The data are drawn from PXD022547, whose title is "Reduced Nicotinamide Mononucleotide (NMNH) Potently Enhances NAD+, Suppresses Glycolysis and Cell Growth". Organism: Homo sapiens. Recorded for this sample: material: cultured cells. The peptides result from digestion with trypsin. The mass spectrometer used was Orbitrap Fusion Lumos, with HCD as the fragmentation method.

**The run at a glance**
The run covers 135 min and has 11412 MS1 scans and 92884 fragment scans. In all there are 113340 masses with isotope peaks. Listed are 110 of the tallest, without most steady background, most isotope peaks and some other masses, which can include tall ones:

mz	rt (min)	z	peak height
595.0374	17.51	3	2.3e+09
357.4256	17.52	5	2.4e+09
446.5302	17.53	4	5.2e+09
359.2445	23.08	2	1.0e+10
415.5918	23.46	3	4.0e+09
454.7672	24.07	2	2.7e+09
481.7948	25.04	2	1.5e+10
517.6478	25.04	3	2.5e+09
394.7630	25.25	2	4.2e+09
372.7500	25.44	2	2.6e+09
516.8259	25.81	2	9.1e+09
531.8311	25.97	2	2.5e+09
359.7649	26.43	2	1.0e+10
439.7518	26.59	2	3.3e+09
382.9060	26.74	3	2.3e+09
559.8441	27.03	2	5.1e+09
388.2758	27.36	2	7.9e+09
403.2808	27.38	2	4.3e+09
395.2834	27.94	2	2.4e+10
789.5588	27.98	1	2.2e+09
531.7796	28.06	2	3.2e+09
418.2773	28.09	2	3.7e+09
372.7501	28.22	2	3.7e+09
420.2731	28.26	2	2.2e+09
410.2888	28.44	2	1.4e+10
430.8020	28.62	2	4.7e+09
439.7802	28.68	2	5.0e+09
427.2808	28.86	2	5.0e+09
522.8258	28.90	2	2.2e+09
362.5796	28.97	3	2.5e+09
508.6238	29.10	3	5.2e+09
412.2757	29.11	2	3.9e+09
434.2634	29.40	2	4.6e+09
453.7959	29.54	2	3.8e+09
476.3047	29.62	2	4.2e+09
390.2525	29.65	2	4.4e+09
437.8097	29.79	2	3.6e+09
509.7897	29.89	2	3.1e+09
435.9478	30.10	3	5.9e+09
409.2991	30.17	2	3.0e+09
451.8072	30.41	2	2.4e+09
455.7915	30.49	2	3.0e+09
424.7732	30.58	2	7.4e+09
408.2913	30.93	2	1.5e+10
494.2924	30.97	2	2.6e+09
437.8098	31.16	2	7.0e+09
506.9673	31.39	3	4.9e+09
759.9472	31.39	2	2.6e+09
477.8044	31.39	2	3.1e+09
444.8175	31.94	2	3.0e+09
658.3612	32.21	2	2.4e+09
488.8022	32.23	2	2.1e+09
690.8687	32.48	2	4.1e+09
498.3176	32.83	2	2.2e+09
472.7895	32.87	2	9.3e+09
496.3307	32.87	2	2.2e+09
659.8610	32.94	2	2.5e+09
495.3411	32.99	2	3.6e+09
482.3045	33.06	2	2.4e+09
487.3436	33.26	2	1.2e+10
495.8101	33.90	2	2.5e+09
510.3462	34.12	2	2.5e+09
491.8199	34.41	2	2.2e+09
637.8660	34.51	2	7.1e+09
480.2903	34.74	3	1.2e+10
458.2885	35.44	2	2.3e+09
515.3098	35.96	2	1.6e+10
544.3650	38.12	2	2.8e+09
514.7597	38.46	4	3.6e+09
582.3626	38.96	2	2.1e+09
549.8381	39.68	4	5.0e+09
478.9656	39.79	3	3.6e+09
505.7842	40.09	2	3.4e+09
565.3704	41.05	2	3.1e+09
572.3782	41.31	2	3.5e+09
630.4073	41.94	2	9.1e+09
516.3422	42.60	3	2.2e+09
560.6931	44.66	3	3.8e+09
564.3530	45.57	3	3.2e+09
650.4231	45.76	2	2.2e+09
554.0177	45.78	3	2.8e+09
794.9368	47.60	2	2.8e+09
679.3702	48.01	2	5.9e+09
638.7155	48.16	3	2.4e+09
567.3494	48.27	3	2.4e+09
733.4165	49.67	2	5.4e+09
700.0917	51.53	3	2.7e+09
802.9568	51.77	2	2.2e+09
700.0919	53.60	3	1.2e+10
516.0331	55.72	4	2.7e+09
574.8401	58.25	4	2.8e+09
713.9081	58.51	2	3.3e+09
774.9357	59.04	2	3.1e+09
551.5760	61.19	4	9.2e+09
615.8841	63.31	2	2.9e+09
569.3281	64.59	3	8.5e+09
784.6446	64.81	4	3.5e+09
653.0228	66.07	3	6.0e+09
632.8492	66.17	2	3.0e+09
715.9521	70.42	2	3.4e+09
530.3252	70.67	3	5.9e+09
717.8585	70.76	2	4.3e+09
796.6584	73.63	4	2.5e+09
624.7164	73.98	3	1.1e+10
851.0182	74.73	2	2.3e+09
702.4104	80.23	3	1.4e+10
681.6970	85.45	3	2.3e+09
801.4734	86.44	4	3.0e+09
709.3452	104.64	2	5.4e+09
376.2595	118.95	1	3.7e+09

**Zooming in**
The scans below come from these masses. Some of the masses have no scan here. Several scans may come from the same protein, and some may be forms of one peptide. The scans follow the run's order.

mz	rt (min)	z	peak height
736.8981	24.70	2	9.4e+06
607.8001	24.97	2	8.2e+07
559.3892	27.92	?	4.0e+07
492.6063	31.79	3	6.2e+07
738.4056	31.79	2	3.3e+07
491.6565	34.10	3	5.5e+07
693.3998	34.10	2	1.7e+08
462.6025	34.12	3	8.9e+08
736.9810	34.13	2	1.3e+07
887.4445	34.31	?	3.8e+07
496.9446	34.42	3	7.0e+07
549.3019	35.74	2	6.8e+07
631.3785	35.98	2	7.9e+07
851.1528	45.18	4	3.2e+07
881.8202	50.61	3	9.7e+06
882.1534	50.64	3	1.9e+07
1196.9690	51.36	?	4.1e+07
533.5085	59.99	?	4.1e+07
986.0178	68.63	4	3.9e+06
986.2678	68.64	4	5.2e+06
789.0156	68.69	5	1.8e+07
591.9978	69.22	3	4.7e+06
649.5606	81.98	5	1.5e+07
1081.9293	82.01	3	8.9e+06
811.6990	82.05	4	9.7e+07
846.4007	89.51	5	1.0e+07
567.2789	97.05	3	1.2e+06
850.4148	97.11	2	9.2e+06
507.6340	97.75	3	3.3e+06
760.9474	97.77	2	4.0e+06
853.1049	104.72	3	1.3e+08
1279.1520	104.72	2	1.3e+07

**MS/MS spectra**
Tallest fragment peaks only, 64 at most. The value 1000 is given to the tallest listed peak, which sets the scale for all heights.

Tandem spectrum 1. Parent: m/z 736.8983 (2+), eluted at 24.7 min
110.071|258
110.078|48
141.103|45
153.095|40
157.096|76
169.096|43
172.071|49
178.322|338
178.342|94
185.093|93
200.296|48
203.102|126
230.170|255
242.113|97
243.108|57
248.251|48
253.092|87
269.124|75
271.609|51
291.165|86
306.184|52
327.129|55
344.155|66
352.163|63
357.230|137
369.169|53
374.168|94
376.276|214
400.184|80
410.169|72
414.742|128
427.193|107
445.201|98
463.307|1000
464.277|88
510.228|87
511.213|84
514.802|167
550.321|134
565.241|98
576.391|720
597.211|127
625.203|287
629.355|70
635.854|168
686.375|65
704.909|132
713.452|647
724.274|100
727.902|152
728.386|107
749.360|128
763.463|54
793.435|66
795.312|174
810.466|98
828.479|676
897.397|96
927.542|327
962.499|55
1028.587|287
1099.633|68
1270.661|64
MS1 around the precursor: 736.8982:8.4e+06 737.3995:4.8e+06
Leading candidate: TTGNATVDHLSK[TMT6plex] [secure, 99%]
Labelled peaks: 110.07 [immonium H] | 172.07 [internal GN] | 185.09 [b_2-H2O] | 203.10 [b_2] | 230.17 [cleaved tag] | 242.11 [b_3-H2O] | 243.11 [internal GNA] | 253.09 [internal DH] | 344.16 [internal TGNA] | 352.16 [internal VDH] | 374.17 [b_4] | 376.28 [y_1] | 427.19 [b_5-H2O] | 445.20 [b_5] | 463.31 [y_2] | 464.28 [y_6++] | 514.80 [y_7++] | 550.32 [y_8++] | 576.39 [y_3] | 635.85 [y_10++] | 686.38 [y_11++] | 713.45 [y_4] | 727.90 [precursor-H2O++] | 728.39 [precursor-NH3++] | 810.47 [y_5-H2O] | 828.48 [y_5] | 897.40 [b_9] | 927.54 [y_6] | 1028.59 [y_7] | 1099.63 [y_8]

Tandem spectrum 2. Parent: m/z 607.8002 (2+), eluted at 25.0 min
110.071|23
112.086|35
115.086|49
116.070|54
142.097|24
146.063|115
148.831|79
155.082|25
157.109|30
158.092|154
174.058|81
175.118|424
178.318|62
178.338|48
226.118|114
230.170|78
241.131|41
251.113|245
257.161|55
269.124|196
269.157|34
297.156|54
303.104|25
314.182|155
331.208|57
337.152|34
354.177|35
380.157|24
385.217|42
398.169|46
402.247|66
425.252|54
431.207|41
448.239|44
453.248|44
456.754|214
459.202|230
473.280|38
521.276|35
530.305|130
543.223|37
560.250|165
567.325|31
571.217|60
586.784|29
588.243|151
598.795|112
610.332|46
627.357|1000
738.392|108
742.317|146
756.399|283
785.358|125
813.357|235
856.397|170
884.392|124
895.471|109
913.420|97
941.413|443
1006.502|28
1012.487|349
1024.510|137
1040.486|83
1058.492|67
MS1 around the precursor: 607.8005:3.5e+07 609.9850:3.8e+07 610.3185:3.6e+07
Leading candidate: [Acetyl]-MEREPGAAGVR [secure, 99%]
Labelled peaks: 112.09 [immonium R-NH3] | 146.06 [a_1] | 155.08 [internal PG] | 157.11 [y_1-H2O] | 158.09 [y_1-NH3] | 174.06 [b_1] | 175.12 [y_1] | 226.12 [internal PGA] | 257.16 [y_2-NH3] | 297.16 [internal PGAA] | 303.10 [b_2] | 314.18 [y_7++] | 331.21 [y_3] | 354.18 [internal PGAAG] | 385.22 [y_4-NH3] | 402.25 [y_4] | 431.21 [a_3] | 448.24 [y_9-NH3++] | 453.25 [internal PGAAGV] | 456.75 [y_9++] | 459.20 [b_3] | 473.28 [y_5] | 521.28 [y_10++] | 530.31 [y_6] | 560.25 [a_4] | 571.22 [b_4-NH3] | 588.24 [b_4] | 598.80 [precursor-H2O++] | 610.33 [y_7-NH3] | 627.36 [y_7] | 738.39 [y_8-H2O] | 742.32 [b_6] | 756.40 [y_8] | 785.36 [a_7] | 813.36 [b_7] | 856.40 [a_8] | 884.39 [b_8] | 895.47 [y_9-NH3] | 913.42 [a_9] | 941.41 [b_9] | 1012.49 [a_10] | 1024.51 [y_10-NH3] | 1040.49 [b_10]

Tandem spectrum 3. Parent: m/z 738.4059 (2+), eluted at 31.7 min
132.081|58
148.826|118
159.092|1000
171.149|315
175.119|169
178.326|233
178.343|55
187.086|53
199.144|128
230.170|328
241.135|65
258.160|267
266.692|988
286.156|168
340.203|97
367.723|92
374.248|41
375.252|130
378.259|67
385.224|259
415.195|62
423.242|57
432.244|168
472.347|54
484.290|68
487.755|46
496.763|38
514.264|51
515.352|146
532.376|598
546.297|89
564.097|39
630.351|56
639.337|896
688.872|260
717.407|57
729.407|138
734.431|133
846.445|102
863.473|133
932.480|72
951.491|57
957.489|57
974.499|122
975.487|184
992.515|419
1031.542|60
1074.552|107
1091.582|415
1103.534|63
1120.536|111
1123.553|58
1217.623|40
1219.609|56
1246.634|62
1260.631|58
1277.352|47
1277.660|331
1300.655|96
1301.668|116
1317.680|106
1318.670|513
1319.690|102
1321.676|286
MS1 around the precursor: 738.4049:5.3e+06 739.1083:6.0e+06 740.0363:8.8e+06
Leading candidate: VVWVEESDK[TMT6plex]R [secure, 99%]
Labelled peaks: 159.09 [immonium W] | 171.15 [a_2] | 175.12 [y_1] | 199.14 [b_2] | 230.17 [cleaved tag] | 258.16 [internal VW-CO] | 286.16 [internal VW] | 385.22 [b_3] | 415.20 [internal WVE] | 423.24 [y_5-H2O++] | 432.24 [y_5++] | 484.29 [b_4] | 487.76 [y_6-H2O++] | 496.76 [y_6++] | 514.26 [internal VWVE] | 515.35 [y_2-NH3] | 532.38 [y_2] | 546.30 [y_7++] | 639.34 [y_8++] | 688.87 [y_9++] | 717.41 [y_4-NH3] | 729.41 [precursor-H2O++] | 734.43 [y_4] | 846.45 [y_5-NH3] | 863.47 [y_5] | 974.50 [y_6-H2O] | 975.49 [y_6-NH3] | 992.52 [y_6] | 1074.55 [y_7-NH3] | 1091.58 [y_7] | 1260.63 [y_8-NH3] | 1277.66 [y_8]

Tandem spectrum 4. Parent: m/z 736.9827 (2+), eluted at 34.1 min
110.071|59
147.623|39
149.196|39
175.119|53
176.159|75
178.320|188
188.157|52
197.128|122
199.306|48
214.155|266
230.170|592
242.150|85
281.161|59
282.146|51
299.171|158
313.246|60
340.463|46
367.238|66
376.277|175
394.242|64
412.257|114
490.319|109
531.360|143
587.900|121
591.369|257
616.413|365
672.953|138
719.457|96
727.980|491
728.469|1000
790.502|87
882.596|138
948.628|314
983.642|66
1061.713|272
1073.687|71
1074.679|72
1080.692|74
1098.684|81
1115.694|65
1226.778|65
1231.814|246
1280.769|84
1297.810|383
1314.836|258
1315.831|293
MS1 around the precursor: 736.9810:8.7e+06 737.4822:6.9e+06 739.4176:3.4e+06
Leading candidate: QIGIIK[TMT6plex]TNK[TMT6plex] [secure, 99%]
Labelled peaks: 214.16 [a_2] | 230.17 [cleaved tag] | 242.15 [b_2] | 281.16 [b_3-H2O] | 282.15 [b_3-NH3] | 299.17 [b_3] | 376.28 [y_1] | 394.24 [b_4-H2O] | 412.26 [b_4] | 490.32 [y_2] | 531.36 [y_5++] | 587.90 [y_6++] | 591.37 [y_3] | 616.41 [y_7++] | 672.95 [y_8++] | 727.98 [precursor-H2O++] | 728.47 [precursor-NH3++] | 882.60 [b_6] | 948.63 [y_4] | 983.64 [b_7] | 1061.71 [y_5] | 1231.81 [y_7]

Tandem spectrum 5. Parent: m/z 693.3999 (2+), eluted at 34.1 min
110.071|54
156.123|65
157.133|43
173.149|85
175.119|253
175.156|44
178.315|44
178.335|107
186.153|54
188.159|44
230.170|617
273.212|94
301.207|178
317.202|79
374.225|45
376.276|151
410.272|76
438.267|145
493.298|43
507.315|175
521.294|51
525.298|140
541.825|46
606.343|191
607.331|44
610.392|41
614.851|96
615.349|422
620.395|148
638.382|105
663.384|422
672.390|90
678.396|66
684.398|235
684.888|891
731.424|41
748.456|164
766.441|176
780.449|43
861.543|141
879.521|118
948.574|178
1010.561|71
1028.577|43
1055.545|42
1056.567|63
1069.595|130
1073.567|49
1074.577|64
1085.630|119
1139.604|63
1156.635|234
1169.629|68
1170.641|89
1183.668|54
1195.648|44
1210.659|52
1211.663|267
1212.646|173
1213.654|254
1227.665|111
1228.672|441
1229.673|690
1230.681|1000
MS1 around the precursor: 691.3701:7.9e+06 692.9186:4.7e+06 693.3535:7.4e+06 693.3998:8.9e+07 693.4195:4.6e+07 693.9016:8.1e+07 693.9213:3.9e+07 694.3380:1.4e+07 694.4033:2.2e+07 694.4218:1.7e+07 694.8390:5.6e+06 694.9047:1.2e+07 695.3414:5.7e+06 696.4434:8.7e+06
Leading candidate: [TMT6plex]-SGFGK[TMT6plex]FER [secure, 98%]
Labelled peaks: 175.12 [y_1] | 230.17 [cleaved tag] | 317.20 [b_1] | 374.23 [b_2] | 493.30 [a_3] | 521.29 [b_3] | 541.83 [b_6++] | 606.34 [b_7++] | 684.40 [precursor-H2O++] | 684.89 [precursor-NH3++] | 1069.60 [y_7] | 1211.66 [b_7]
Likely also present: [TMT6plex]-AHSIQIMK[TMT6plex], charge 2, m/z 693.42; its peaks: 376.28 [y_1] | 438.27 [b_2] | 507.32 [y_2] | 525.30 [b_3] | 620.40 [y_3] | 638.38 [b_4] | 748.46 [y_4] | 766.44 [b_5] | 861.54 [y_5] | 879.52 [b_6] | 948.57 [y_6] | 1010.56 [b_7] | 1085.63 [y_7]

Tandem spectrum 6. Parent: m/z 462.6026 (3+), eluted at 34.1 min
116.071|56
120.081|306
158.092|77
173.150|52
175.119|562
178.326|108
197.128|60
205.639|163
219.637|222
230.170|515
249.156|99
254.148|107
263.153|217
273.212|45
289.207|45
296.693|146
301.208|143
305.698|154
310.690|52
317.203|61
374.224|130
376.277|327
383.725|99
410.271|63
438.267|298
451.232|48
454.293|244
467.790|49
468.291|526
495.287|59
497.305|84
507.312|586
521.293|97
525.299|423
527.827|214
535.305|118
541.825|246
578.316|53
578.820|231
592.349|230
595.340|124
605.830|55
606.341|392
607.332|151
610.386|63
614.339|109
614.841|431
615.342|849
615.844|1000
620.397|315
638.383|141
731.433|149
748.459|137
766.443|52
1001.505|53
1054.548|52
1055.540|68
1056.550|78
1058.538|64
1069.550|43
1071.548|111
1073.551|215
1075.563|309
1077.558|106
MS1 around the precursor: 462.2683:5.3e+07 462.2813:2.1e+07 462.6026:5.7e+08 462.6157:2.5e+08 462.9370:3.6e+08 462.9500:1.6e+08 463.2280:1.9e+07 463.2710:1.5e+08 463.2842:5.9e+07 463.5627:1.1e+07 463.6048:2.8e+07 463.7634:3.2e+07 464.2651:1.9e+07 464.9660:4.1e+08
Same neutral mass as scan 5, in a different charge state and at about the same time. The peaks in common include that scan's b_1, b_2, b_3, b_6++, b_7++ and y_1.
Leading candidate: [TMT6plex]-SGFGK[TMT6plex]FER [secure, 99%]
Labelled peaks: 120.08 [immonium F] | 158.09 [y_1-NH3] | 175.12 [y_1] | 230.17 [cleaved tag] | 289.21 [a_1] | 317.20 [b_1] | 374.22 [b_2] | 451.23 [y_3] | 468.29 [b_5++] | 521.29 [b_3] | 535.31 [y_7++] | 541.83 [b_6++] | 578.32 [b_4] | 606.34 [b_7++]
Likely also present: [TMT6plex]-AHSIQIMK[TMT6plex], charge 3, m/z 462.62; its peaks: 376.28 [y_1] | 438.27 [b_2] | 525.30 [b_3] | 638.38 [b_4] | 748.46 [y_4] | 766.44 [b_5]

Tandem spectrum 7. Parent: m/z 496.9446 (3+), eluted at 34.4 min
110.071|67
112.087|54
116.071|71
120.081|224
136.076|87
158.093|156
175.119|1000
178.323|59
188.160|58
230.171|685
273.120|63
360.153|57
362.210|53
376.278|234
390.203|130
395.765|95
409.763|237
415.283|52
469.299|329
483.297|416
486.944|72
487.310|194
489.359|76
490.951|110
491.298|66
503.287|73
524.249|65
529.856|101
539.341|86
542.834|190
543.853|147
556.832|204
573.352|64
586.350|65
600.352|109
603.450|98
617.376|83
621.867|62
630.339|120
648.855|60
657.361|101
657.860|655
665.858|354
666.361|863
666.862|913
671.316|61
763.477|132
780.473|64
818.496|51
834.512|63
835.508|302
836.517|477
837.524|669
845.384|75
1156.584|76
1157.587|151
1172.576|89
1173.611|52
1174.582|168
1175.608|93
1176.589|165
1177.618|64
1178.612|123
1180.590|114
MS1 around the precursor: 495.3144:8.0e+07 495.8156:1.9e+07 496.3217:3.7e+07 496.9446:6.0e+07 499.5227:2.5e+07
Leading candidate: [TMT6plex]-GK[TMT6plex]SSFFSDR [secure, 99%]
Labelled peaks: 112.09 [immonium R-NH3] | 120.08 [immonium F] | 158.09 [y_1-NH3] | 175.12 [y_1] | 230.17 [cleaved tag] | 273.12 [y_2-NH3] | 360.15 [y_3-NH3] | 409.76 [b_4++] | 483.30 [b_5++] | 524.25 [y_4] | 556.83 [b_6++] | 600.35 [b_7++] | 648.86 [b_8-H2O++] | 657.86 [b_8++] | 671.32 [y_5] | 845.38 [y_7]

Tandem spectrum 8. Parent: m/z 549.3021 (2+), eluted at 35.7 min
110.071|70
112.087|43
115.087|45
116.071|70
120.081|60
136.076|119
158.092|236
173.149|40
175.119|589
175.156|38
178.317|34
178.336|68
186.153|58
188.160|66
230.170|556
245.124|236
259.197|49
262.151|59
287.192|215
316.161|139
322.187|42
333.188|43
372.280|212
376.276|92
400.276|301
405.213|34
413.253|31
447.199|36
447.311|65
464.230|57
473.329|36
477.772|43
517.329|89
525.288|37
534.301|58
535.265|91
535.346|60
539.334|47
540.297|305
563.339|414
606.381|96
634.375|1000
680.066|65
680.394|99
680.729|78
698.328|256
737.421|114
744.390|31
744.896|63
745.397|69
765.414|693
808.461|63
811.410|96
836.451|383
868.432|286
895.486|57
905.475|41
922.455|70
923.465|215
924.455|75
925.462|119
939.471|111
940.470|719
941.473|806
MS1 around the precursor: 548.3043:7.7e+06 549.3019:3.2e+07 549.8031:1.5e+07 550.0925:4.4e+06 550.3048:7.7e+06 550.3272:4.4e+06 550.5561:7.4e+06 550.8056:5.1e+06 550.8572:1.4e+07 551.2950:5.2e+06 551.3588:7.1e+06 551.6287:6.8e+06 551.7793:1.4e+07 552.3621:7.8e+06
Leading candidate: [TMT6plex]-GIYAMASR [secure, 99%]
Labelled peaks: 112.09 [immonium R-NH3] | 136.08 [immonium Y] | 158.09 [y_1-NH3] | 175.12 [y_1] | 230.17 [cleaved tag] | 245.12 [y_2-NH3] | 259.20 [a_1] | 262.15 [y_2] | 287.19 [b_1] | 316.16 [y_3-NH3] | 333.19 [y_3] | 372.28 [a_2] | 400.28 [b_2] | 447.20 [y_4-NH3] | 464.23 [y_4] | 535.27 [y_5] | 535.35 [a_3] | 540.30 [precursor-H2O++] | 563.34 [b_3] | 606.38 [a_4] | 634.38 [b_4] | 698.33 [y_6] | 737.42 [a_5] | 765.41 [b_5] | 808.46 [a_6] | 811.41 [y_7] | 836.45 [b_6] | 905.48 [b_7-H2O]

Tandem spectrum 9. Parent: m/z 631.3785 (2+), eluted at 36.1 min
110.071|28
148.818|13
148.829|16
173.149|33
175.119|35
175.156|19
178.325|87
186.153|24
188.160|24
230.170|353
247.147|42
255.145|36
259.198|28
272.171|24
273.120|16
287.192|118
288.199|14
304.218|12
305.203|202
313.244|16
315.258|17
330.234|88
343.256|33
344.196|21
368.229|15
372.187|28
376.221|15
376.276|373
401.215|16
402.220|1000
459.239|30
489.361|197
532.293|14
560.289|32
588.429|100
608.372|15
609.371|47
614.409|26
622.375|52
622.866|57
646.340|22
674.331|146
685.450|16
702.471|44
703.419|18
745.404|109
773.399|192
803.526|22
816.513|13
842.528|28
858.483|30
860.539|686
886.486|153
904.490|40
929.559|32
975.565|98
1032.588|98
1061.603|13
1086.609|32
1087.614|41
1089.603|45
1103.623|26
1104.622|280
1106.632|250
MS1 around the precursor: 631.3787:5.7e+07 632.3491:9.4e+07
Leading candidate: [TMT6plex]-GN[Deamidated]GTNVIK[TMT6plex] [secure, 99%]
Labelled peaks: 230.17 [cleaved tag] | 259.20 [a_1] | 273.12 [internal GTN] | 287.19 [b_1] | 372.19 [internal GTNV] | 376.28 [y_1] | 402.22 [b_2] | 459.24 [b_3] | 489.36 [y_2] | 532.29 [a_4] | 560.29 [b_4] | 588.43 [y_3] | 622.38 [precursor-H2O++] | 622.87 [precursor-NH3++] | 646.34 [a_5] | 674.33 [b_5] | 685.45 [y_4-NH3] | 702.47 [y_4] | 745.40 [a_6] | 773.40 [b_6] | 803.53 [y_5] | 842.53 [y_6-H2O] | 860.54 [y_6] | 886.49 [b_7] | 975.57 [y_7]

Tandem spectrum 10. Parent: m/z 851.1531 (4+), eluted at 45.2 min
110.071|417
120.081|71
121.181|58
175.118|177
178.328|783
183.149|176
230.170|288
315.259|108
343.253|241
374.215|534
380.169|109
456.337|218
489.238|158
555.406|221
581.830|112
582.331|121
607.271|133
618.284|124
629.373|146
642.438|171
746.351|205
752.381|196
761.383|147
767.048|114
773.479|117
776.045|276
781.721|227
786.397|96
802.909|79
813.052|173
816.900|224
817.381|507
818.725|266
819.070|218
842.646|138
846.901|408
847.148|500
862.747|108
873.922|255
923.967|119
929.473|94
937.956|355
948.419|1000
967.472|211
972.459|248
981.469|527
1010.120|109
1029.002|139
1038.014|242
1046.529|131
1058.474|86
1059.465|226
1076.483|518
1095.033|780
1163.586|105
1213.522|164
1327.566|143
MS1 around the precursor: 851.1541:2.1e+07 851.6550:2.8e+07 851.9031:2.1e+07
Leading candidate: [TMT6plex]-LLVSMC[Carbamidomethyl]QGNRDENQSINHQMAQEDAQR [secure, 99%]
Labelled peaks: 110.07 [immonium H] | 175.12 [y_1] | 230.17 [cleaved tag] | 315.26 [a_1] | 343.25 [b_1] | 374.22 [y_3] | 380.17 [internal NHQ] | 456.34 [b_2] | 489.24 [y_4] | 555.41 [b_3] | 607.27 [y_10++] | 618.28 [y_5] | 642.44 [b_4] | 746.35 [y_6] | 752.38 [b_11++] | 773.48 [b_5] | 776.05 [b_18+++] | 816.90 [b_12++] | 817.38 [y_7] | 818.73 [b_19+++] | 846.90 [precursor-NH3++++] | 847.15 [precursor-NH3++++ iso1] | 873.92 [b_13++] | 937.96 [b_14++] | 948.42 [y_8] | 972.46 [b_15-H2O++] | 981.47 [b_15++] | 1010.12 [b_24+++] | 1029.00 [b_16-H2O++] | 1038.01 [b_16++] | 1058.47 [y_9-H2O] | 1059.47 [y_9-NH3] | 1076.48 [y_9] | 1095.03 [b_17++] | 1213.52 [y_10] | 1327.57 [y_11]

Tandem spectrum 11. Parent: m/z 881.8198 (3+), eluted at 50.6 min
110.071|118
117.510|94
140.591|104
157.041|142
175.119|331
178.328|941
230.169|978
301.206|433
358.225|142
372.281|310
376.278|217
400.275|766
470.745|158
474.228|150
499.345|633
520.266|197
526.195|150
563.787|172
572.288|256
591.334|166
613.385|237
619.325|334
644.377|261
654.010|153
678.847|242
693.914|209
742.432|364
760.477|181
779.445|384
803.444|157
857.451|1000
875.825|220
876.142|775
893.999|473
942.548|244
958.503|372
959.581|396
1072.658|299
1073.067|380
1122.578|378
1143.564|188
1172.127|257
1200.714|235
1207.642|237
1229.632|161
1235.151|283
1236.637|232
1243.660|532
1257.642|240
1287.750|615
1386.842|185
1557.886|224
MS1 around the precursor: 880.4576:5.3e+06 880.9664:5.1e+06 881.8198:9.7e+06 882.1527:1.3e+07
Leading candidate: [TMT6plex]-AVVNEDTQGNVSQLQAEVK[TMT6plex]R [secure, 99%]
Labelled peaks: 175.12 [y_1] | 230.17 [cleaved tag] | 301.21 [b_1] | 372.28 [a_2] | 400.28 [b_2] | 499.35 [b_3] | 613.39 [b_4] | 644.38 [y_9++] | 693.91 [y_10++] | 742.43 [b_5] | 760.48 [y_4] | 779.45 [y_12++] | 857.45 [b_6] | 875.83 [precursor-H2O+++] | 876.14 [precursor-NH3+++] | 894.00 [y_14++] | 942.55 [y_6-NH3] | 958.50 [b_7] | 959.58 [y_6] | 1072.66 [y_7] | 1073.07 [y_17++] | 1122.58 [y_18++] | 1143.56 [b_9] | 1172.13 [y_19++] | 1200.71 [y_8] | 1229.63 [a_10] | 1235.15 [b_19++] | 1257.64 [b_10] | 1287.75 [y_9] | 1386.84 [y_10] | 1557.89 [y_12]

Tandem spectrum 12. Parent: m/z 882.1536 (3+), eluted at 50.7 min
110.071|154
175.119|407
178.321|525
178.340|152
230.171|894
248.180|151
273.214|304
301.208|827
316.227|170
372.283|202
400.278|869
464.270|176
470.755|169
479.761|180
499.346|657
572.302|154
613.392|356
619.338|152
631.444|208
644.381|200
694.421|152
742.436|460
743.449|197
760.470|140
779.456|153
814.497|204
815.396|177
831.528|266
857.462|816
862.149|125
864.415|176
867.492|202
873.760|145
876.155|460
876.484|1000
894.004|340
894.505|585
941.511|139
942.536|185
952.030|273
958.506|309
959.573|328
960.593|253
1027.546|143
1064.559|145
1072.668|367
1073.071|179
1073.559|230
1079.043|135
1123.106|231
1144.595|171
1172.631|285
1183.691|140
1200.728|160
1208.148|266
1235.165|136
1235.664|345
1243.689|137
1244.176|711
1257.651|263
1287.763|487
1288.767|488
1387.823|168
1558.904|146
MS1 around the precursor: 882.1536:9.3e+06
Leading candidate: [TMT6plex]-AVVNEDTQGNVSQLQAEVK[TMT6plex]R selected as M+1 [secure, 99%]
Labelled peaks: 175.12 [y_1] | 230.17 [cleaved tag] | 273.21 [a_1] | 301.21 [b_1] | 316.23 [y_3++] | 372.28 [a_2] | 400.28 [b_2] | 499.35 [b_3] | 613.39 [b_4] | 631.44 [y_3] | 644.38 [y_9++] | 742.44 [b_5] | 743.45 [y_4-NH3] | 779.46 [y_12++] | 814.50 [y_5-NH3] | 831.53 [y_5] | 857.46 [b_6] | 876.16 [precursor-NH3+++] | 876.48 [precursor-NH3+++ iso1] | 894.00 [y_14++] | 894.51 [y_14++ iso1] | 958.51 [b_7] | 959.57 [y_6] | 1064.56 [y_17-NH3++] | 1072.67 [y_7] | 1073.07 [y_17++] | 1183.69 [y_8-NH3] | 1200.73 [y_8] | 1235.17 [b_19++] | 1235.66 [b_19++ iso1] | 1257.65 [b_10] | 1287.76 [y_9] | 1288.77 [y_9 iso1]

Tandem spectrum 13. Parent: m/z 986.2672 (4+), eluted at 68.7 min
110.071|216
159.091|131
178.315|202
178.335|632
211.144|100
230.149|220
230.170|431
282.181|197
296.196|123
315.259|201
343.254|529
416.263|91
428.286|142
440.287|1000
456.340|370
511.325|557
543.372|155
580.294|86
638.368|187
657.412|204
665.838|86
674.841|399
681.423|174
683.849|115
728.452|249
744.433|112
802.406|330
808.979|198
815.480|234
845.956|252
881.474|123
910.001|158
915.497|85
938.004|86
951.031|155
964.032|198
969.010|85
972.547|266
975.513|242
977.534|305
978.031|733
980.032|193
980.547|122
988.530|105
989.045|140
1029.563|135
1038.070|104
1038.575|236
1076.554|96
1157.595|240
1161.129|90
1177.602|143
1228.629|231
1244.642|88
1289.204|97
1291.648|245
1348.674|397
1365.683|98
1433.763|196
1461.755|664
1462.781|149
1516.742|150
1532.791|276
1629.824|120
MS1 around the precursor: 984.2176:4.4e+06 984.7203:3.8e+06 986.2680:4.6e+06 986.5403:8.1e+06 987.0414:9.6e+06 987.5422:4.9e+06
Leading candidate: [TMT6plex]-YSFK[TMT6plex]GPHLVQSDGTVPFWAHAGNAIPSSDQIR selected as M+1 [probable, 90%]
Labelled peaks: 110.07 [immonium H] | 159.09 [immonium W] | 230.17 [cleaved tag] | 282.18 [internal AIP] | 416.26 [y_3] | 638.37 [b_7++] | 674.84 [y_13-NH3++] | 744.43 [b_9++] | 802.41 [y_7] | 915.50 [y_8] | 938.00 [b_13++] | 980.03 [b_14-NH3++] | 988.53 [b_14++] | 1029.56 [b_15-NH3++] | 1038.07 [b_15++] | 1038.58 [b_15++ iso1] | 1157.60 [y_11] | 1228.63 [y_12] | 1244.64 [b_18-NH3++] | 1348.67 [y_13-NH3] | 1365.68 [y_13]

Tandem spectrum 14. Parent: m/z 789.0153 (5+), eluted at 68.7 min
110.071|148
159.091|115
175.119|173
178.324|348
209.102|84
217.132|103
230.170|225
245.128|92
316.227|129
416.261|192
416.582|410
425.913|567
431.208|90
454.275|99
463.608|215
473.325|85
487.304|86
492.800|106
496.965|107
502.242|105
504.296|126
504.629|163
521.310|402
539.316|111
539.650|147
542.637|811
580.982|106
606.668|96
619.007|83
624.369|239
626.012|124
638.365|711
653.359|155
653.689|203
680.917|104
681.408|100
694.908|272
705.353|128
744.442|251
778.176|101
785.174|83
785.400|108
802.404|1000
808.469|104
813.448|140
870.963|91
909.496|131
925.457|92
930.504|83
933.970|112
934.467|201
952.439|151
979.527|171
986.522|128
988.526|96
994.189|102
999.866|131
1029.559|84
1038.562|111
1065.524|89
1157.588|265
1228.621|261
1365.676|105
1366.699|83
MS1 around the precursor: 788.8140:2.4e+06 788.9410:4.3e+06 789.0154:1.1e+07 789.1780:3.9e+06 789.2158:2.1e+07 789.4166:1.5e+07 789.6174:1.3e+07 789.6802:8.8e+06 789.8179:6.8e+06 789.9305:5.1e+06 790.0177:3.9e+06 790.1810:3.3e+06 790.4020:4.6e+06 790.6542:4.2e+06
Leading candidate: [TMT6plex]-YSFK[TMT6plex]GPHLVQSDGTVPFWAHAGNAIPSSDQIR [secure, 99%]
Labelled peaks: 110.07 [immonium H] | 159.09 [immonium W] | 175.12 [y_1] | 209.10 [internal AH] | 217.13 [internal PF-CO] | 230.17 [cleaved tag] | 245.13 [internal PF] | 416.26 [y_3] | 425.91 [b_7+++] | 431.21 [internal PFW] | 463.61 [b_8+++] | 492.80 [b_4++] | 502.24 [internal PFWA] | 521.31 [b_5++] | 539.32 [b_10+++] | 539.65 [b_10+++ iso1] | 606.67 [b_12+++] | 638.37 [b_7++] | 694.91 [b_8++] | 705.35 [y_6] | 744.44 [b_9++] | 802.40 [y_7] | 808.47 [b_10++] | 909.50 [b_12++] | 925.46 [y_17-NH3++] | 933.97 [y_17++] | 934.47 [y_17++ iso1] | 979.53 [b_14-H2O++] | 986.52 [y_9] | 988.53 [b_14++] | 1029.56 [b_15-NH3++] | 1157.59 [y_11] | 1228.62 [y_12] | 1365.68 [y_13]

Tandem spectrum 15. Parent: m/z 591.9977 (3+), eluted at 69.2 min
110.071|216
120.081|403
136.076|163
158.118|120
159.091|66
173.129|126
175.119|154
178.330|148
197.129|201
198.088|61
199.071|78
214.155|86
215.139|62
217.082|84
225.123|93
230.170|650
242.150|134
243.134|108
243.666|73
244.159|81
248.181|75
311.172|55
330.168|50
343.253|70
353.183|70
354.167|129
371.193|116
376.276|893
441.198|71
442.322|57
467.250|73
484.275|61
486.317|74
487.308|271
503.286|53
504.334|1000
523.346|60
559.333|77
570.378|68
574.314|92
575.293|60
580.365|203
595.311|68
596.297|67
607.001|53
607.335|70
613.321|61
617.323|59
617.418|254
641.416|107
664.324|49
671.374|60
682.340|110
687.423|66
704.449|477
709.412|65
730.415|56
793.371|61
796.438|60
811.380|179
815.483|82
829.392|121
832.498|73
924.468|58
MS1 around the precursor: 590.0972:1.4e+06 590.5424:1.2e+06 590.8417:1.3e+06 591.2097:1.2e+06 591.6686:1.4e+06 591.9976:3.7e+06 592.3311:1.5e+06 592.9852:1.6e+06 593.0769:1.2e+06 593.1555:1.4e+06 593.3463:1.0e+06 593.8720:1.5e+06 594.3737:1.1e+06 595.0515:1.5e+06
Leading candidate: QLELESELQSLQK[TMT6plex] [secure, 99%]
Labelled peaks: 199.07 [internal ES-H2O] | 214.16 [a_2] | 215.14 [internal LE-CO] | 217.08 [internal ES] | 225.12 [b_2-NH3] | 230.17 [cleaved tag] | 242.15 [b_2] | 243.13 [internal LE] | 244.16 [y_2-NH3++] | 330.17 [internal LES] | 353.18 [b_3-H2O] | 354.17 [b_3-NH3] | 371.19 [b_3] | 376.28 [y_1] | 467.25 [b_4-NH3] | 484.28 [b_4] | 487.31 [y_2-NH3] | 504.33 [y_2] | 595.31 [b_5-H2O] | 596.30 [b_5-NH3] | 613.32 [b_5] | 617.42 [y_3] | 682.34 [b_6-H2O] | 687.42 [y_4-NH3] | 704.45 [y_4] | 811.38 [b_7-H2O] | 815.48 [y_5-NH3] | 829.39 [b_7] | 924.47 [b_8-H2O]

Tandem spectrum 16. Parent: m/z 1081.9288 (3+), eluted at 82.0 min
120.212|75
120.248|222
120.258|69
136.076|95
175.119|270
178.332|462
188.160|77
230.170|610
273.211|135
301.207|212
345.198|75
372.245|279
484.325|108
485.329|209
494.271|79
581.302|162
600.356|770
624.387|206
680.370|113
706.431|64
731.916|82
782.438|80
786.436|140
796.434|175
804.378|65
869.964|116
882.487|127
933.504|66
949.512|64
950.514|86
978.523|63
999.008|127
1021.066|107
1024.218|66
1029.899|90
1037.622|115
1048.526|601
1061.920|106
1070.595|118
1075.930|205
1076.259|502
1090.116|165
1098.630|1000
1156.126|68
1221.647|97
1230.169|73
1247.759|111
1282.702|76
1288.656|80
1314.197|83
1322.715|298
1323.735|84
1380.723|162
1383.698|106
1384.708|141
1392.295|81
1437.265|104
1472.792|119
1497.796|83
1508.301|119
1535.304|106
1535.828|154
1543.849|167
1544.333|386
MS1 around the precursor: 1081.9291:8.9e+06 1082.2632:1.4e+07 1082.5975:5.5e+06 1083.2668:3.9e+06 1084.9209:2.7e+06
Leading candidate: [TMT6plex]-AAIDWFDGK[TMT6plex]EFSGNPIK[TMT6plex]VSFATR [secure, 99%]
Labelled peaks: 175.12 [y_1] | 230.17 [cleaved tag] | 273.21 [a_1] | 301.21 [b_1] | 372.25 [b_2] | 485.33 [b_3] | 494.27 [y_4] | 581.30 [y_5] | 600.36 [b_4] | 624.39 [y_9++] | 680.37 [y_6] | 731.92 [b_9++] | 786.44 [b_5] | 796.43 [b_10++] | 869.96 [b_11++] | 882.49 [y_14-H2O++] | 933.50 [b_6] | 999.01 [b_14++] | 1037.62 [y_7] | 1048.53 [b_7] | 1075.93 [precursor-H2O+++] | 1076.26 [precursor-NH3+++] | 1090.12 [y_16-NH3++] | 1098.63 [y_16++] | 1156.13 [y_17++] | 1247.76 [y_9] | 1282.70 [b_17++] | 1314.20 [y_19-NH3++] | 1322.72 [y_19++] | 1323.74 [b_18-NH3++]

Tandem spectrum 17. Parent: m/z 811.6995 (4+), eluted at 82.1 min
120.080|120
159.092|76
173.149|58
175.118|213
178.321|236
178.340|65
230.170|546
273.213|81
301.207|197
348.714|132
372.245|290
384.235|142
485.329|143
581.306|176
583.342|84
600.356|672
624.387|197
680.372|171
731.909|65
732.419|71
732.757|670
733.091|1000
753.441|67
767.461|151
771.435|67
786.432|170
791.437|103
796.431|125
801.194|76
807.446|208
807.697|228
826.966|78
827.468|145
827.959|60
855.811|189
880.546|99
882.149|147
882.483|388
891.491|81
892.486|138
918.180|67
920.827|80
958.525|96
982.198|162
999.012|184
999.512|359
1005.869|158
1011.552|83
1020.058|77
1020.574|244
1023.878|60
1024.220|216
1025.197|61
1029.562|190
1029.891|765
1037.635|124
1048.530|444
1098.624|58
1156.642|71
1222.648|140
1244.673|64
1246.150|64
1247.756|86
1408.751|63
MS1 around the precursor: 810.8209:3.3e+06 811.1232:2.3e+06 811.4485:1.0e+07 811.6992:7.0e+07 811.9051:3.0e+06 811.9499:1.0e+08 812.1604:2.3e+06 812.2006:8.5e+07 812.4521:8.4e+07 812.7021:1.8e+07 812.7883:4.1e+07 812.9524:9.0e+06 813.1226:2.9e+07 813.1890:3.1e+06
Same neutral mass as scan 16, in a different charge state and at about the same time. Shared peaks include that scan's b_10++, b_14++, y_1, y_5, y_6, y_7, y_9++ and y_16++.
Leading candidate: [TMT6plex]-AAIDWFDGK[TMT6plex]EFSGNPIK[TMT6plex]VSFATR [secure, 99%]
Labelled peaks: 120.08 [immonium F] | 159.09 [immonium W] | 175.12 [y_1] | 230.17 [cleaved tag] | 273.21 [a_1] | 301.21 [b_1] | 372.25 [b_2] | 485.33 [b_3] | 581.31 [y_5] | 600.36 [b_4] | 624.39 [y_9++] | 680.37 [y_6] | 731.91 [b_9++] | 732.76 [y_16+++] | 733.09 [y_16+++ iso1] | 753.44 [y_12++] | 786.43 [b_5] | 796.43 [b_10++] | 807.45 [precursor-NH3++++] | 807.70 [precursor-NH3++++ iso1] | 826.97 [y_13++] | 827.47 [y_13++ iso1] | 882.15 [y_19+++] | 882.48 [y_14-H2O++] | 891.49 [y_14++] | 999.01 [b_14++] | 999.51 [b_14++ iso1] | 1037.64 [y_7] | 1048.53 [b_7] | 1098.62 [y_16++]

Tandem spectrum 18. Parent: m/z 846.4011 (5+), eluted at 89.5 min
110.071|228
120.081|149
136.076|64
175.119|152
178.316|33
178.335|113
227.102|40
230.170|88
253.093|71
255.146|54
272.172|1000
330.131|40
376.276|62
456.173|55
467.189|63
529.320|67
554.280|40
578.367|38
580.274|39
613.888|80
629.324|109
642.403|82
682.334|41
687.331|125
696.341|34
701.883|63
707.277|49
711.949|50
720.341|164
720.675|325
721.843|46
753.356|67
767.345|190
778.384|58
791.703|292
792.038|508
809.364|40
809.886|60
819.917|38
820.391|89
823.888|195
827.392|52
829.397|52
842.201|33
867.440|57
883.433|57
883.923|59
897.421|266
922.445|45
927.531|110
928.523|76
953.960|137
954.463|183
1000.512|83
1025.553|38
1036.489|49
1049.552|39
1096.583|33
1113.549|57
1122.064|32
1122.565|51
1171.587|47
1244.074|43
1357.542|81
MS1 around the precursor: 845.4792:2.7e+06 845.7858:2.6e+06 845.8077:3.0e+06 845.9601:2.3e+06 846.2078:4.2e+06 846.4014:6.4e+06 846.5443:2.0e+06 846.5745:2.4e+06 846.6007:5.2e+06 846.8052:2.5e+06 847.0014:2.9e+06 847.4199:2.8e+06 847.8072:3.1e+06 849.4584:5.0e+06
Leading candidate: [TMT6plex]-EALRDEEWDC[Carbamidomethyl]LFLHDVDLLPENDHNLYVC[Carbamidomethyl]DPR selected as M+1 [probable, 90%]
Labelled peaks: 110.07 [immonium H] | 120.08 [immonium F] | 136.08 [immonium Y] | 175.12 [y_1] | 227.10 [internal PE] | 230.17 [cleaved tag] | 253.09 [internal HD] | 255.15 [y_2-NH3] | 272.17 [y_2] | 330.13 [internal DVD] | 456.17 [internal PEND] | 467.19 [internal HDVD] | 687.33 [b_9++] | 707.28 [internal PENDHN] | 720.34 [b_15+++] | 720.68 [b_15+++ iso1] | 753.36 [b_16+++] | 767.35 [b_10++] | 791.70 [b_17+++] | 792.04 [b_17+++ iso1] | 809.36 [y_6] | 823.89 [b_11++] | 829.40 [b_18+++] | 897.42 [b_12++] | 922.45 [y_7] | 953.96 [b_13++] | 954.46 [b_13++ iso1] | 1036.49 [y_8]

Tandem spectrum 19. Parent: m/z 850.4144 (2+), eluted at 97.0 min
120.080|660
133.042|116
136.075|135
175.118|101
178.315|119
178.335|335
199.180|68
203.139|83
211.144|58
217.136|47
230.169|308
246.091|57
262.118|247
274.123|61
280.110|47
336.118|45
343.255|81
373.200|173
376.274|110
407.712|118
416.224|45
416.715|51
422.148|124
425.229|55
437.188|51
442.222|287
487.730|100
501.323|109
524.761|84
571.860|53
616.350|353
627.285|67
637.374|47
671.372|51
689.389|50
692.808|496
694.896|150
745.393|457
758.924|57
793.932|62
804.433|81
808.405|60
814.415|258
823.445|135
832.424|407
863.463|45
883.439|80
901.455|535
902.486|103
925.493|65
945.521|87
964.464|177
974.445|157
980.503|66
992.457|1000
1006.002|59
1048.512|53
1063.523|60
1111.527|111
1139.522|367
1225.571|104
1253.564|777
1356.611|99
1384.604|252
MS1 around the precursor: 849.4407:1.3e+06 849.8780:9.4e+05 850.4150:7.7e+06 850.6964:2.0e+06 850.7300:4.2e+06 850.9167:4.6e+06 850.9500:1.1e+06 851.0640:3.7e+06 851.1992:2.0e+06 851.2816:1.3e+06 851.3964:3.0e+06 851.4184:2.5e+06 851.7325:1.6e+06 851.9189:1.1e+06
Leading candidate: [TMT6plex]-LGTDESC[Carbamidomethyl]FNMILA [secure, 99%]
Labelled peaks: 120.08 [immonium F] | 133.04 [immonium C(cam)] | 203.14 [y_2] | 230.17 [cleaved tag] | 246.09 [internal NM] | 262.12 [internal FN] | 343.26 [b_1] | 422.15 [internal C[Carbamidomethyl]FN] | 501.32 [b_3] | 616.35 [b_4] | 745.39 [b_5] | 804.43 [a_6] | 814.42 [b_6-H2O] | 832.42 [b_6] | 964.46 [a_7] | 974.45 [b_7-H2O] | 992.46 [b_7] | 1111.53 [a_8] | 1139.52 [b_8] | 1225.57 [a_9] | 1253.56 [b_9] | 1356.61 [a_10] | 1384.60 [b_10]

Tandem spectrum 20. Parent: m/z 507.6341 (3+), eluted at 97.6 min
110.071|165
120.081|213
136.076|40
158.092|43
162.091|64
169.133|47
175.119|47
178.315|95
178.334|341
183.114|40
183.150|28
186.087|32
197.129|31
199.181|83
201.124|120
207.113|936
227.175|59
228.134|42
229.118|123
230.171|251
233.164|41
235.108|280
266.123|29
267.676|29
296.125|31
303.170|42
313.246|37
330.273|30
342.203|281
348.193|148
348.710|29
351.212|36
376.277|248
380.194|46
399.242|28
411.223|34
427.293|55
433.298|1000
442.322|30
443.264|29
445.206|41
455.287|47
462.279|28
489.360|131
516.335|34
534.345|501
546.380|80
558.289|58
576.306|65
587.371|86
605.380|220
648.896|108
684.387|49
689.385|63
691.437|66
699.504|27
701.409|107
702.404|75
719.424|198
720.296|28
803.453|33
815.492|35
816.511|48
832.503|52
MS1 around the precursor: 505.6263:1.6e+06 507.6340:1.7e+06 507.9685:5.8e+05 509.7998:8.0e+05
Leading candidate: SFLLDLLNATGK[TMT6plex] [secure, 99%]
Labelled peaks: 120.08 [immonium F] | 158.09 [internal NA-CO] | 186.09 [internal NA] | 199.18 [internal LL-CO] | 201.12 [internal LD-CO] | 207.11 [a_2] | 227.18 [internal LL] | 228.13 [internal LN] | 229.12 [internal LD] | 230.17 [cleaved tag] | 235.11 [b_2] | 267.68 [y_3++] | 342.20 [internal LLD] | 348.19 [b_3] | 351.21 [y_5-H2O++] | 376.28 [y_1] | 433.30 [y_2] | 443.26 [b_4-H2O] | 455.29 [internal LLDL] | 516.34 [y_3-H2O] | 534.35 [y_3] | 558.29 [b_5-H2O] | 576.31 [b_5] | 587.37 [y_4-H2O] | 605.38 [y_4] | 689.39 [b_6] | 701.41 [y_5-H2O] | 702.40 [y_5-NH3] | 719.42 [y_5] | 815.49 [y_6-NH3] | 832.50 [y_6]

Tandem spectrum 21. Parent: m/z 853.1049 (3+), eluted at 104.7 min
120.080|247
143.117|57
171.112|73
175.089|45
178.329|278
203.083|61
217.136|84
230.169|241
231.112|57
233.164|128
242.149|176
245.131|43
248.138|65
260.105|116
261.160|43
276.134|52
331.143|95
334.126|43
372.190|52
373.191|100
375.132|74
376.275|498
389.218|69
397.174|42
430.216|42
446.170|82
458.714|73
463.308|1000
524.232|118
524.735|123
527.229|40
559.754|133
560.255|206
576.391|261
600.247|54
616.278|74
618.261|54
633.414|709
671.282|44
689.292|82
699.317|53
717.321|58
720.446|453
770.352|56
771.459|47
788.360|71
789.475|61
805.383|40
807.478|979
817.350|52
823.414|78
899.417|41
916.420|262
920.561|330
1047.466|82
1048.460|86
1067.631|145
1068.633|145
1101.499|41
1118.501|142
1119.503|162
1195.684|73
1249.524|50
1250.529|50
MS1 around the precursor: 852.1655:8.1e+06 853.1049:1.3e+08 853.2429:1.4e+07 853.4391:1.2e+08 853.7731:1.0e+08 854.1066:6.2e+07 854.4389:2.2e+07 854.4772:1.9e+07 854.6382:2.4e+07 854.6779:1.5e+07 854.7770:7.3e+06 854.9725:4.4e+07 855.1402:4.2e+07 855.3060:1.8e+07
Leading candidate: VAMQDATAQMAMLQFISSGLSK[TMT6plex] [secure, 99%]
Labelled peaks: 120.08 [immonium F] | 143.12 [a_2] | 171.11 [b_2] | 175.09 [internal AM-CO] | 203.08 [internal AM] | 217.14 [internal ML-CO] | 230.17 [cleaved tag] | 233.16 [internal FI-CO] | 242.15 [internal LQ] | 245.13 [internal ML] | 248.14 [internal QF-CO] | 260.11 [internal MQ] | 261.16 [internal FI] | 276.13 [internal QF] | 331.14 [internal AMQ] | 334.13 [internal MAM] | 372.19 [internal ATAQ] | 373.19 [internal MLQ] | 375.13 [internal MQD] | 376.28 [y_1] | 389.22 [internal LQF] | 430.22 [b_4] | 446.17 [internal AMQD] | 463.31 [y_2] | 527.23 [b_5-H2O] | 576.39 [y_3] | 616.28 [b_6] | 633.41 [y_4] | 699.32 [b_7-H2O] | 717.32 [b_7] | 720.45 [y_5] | 770.35 [b_8-H2O] | 788.36 [b_8] | 807.48 [y_6] | 916.42 [b_9] | 920.56 [y_7] | 1047.47 [b_10] | 1067.63 [y_8] | 1068.63 [y_8 iso1] | 1118.50 [b_11] | 1119.50 [b_11 iso1] | 1195.68 [y_9]

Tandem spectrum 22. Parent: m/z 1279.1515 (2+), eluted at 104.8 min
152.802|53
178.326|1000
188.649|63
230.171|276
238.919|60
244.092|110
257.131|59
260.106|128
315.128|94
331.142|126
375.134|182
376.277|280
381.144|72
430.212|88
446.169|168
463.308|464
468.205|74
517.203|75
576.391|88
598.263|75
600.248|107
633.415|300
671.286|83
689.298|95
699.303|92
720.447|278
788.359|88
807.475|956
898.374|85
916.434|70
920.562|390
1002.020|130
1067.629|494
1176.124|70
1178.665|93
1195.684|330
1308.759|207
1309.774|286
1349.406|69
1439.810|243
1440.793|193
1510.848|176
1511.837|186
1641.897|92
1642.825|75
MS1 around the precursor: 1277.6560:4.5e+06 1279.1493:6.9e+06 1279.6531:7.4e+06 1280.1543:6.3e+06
Same neutral mass as scan 21, in a different charge state and at about the same time. The peaks in common include that scan's y_2, y_3, y_4, y_5, y_6, y_7, y_8 and y_9.
Leading candidate: VAMQDATAQMAMLQFISSGLSK[TMT6plex] [secure, 99%]
Labelled peaks: 230.17 [cleaved tag] | 244.09 [internal QD] | 260.11 [internal MQ] | 315.13 [internal QDA] | 331.14 [internal AMQ] | 375.13 [internal MQD] | 376.28 [y_1] | 430.21 [b_4] | 446.17 [internal AMQD] | 463.31 [y_2] | 576.39 [y_3] | 598.26 [b_6-H2O] | 633.42 [y_4] | 699.30 [b_7-H2O] | 720.45 [y_5] | 788.36 [b_8] | 807.48 [y_6] | 920.56 [y_7] | 1067.63 [y_8] | 1178.67 [y_9-NH3] | 1195.68 [y_9] | 1308.76 [y_10] | 1439.81 [y_11] | 1510.85 [y_12] | 1641.90 [y_13]

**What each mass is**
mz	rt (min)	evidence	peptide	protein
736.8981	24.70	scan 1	TTGNATVDHLSK[TMT6plex]	RING1
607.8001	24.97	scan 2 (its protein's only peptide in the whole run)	[Acetyl]-MEREPGAAGVR	NOC4L (rests on one peptide)
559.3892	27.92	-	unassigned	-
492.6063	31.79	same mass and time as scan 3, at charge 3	VVWVEESDK[TMT6plex]R	DDX3X
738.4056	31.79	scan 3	VVWVEESDK[TMT6plex]R	DDX3X
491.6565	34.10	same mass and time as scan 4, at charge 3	QIGIIK[TMT6plex]TNK[TMT6plex]	FUS (or a close relative)
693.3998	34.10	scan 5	[TMT6plex]-SGFGK[TMT6plex]FER	DDX3X
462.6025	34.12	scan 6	[TMT6plex]-SGFGK[TMT6plex]FER	DDX3X
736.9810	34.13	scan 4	QIGIIK[TMT6plex]TNK[TMT6plex]	FUS (or a close relative)
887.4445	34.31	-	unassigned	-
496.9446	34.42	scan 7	[TMT6plex]-GK[TMT6plex]SSFFSDR	DDX3X
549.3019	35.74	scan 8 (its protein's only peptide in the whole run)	[TMT6plex]-GIYAMASR	KIF2C (rests on one peptide)
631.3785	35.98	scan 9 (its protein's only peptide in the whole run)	[TMT6plex]-GN[Deamidated]GTNVIK[TMT6plex]	SLC25A24 (rests on one peptide)
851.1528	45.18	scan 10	[TMT6plex]-LLVSMC[Carbamidomethyl]QGNRDENQSINHQMAQEDAQR	ANXA7
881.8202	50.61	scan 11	[TMT6plex]-AVVNEDTQGNVSQLQAEVK[TMT6plex]R	KIF15
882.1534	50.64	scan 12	[TMT6plex]-AVVNEDTQGNVSQLQAEVK[TMT6plex]R selected as M+1	KIF15
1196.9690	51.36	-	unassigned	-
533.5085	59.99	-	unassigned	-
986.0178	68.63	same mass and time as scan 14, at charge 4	[TMT6plex]-YSFK[TMT6plex]GPHLVQSDGTVPFWAHAGNAIPSSDQIR	LMAN1
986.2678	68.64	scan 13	[TMT6plex]-YSFK[TMT6plex]GPHLVQSDGTVPFWAHAGNAIPSSDQIR selected as M+1	LMAN1
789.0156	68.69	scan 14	[TMT6plex]-YSFK[TMT6plex]GPHLVQSDGTVPFWAHAGNAIPSSDQIR	LMAN1
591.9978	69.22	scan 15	QLELESELQSLQK[TMT6plex]	KIF15
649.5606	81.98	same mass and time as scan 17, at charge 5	[TMT6plex]-AAIDWFDGK[TMT6plex]EFSGNPIK[TMT6plex]VSFATR	FUS
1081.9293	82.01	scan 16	[TMT6plex]-AAIDWFDGK[TMT6plex]EFSGNPIK[TMT6plex]VSFATR	FUS
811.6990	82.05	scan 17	[TMT6plex]-AAIDWFDGK[TMT6plex]EFSGNPIK[TMT6plex]VSFATR	FUS
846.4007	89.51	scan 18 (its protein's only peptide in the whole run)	[TMT6plex]-EALRDEEWDC[Carbamidomethyl]LFLHDVDLLPENDHNLYVC[Carbamidomethyl]DPR selected as M+1	B4GALT3 (rests on one peptide)
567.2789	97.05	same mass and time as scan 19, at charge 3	[TMT6plex]-LGTDESC[Carbamidomethyl]FNMILA	ANXA7
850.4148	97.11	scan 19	[TMT6plex]-LGTDESC[Carbamidomethyl]FNMILA	ANXA7
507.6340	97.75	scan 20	SFLLDLLNATGK[TMT6plex]	DDX3X
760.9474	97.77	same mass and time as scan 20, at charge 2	SFLLDLLNATGK[TMT6plex]	DDX3X
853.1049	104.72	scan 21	VAMQDATAQMAMLQFISSGLSK[TMT6plex]	ACO2
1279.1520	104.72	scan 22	VAMQDATAQMAMLQFISSGLSK[TMT6plex]	ACO2

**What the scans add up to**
- Scans 3, 5, 6, 7 and 20: 4 peptides of ATP-dependent RNA helicase DDX3X (DDX3X, O00571). These scans cover residues 80-88, 114-121 and 419-440 of its 662 residues.
- Scans 4, 16 and 17: 2 peptides of RNA-binding protein FUS (FUS, P35637). These scans cover residues 307-315 and 349-371 of its 526 residues. 1 of the peptides could also come from a close relative.
- Scans 10 and 19: 2 peptides of Annexin A7 (ANXA7, P20073). These scans cover residues 322-348 and 357-369 of its 488 residues.
- Scans 11, 12 and 15: 2 peptides of Kinesin-like protein KIF15 (KIF15, Q9NS87). These scans cover residues 367-386 and 613-625 of its 1388 residues.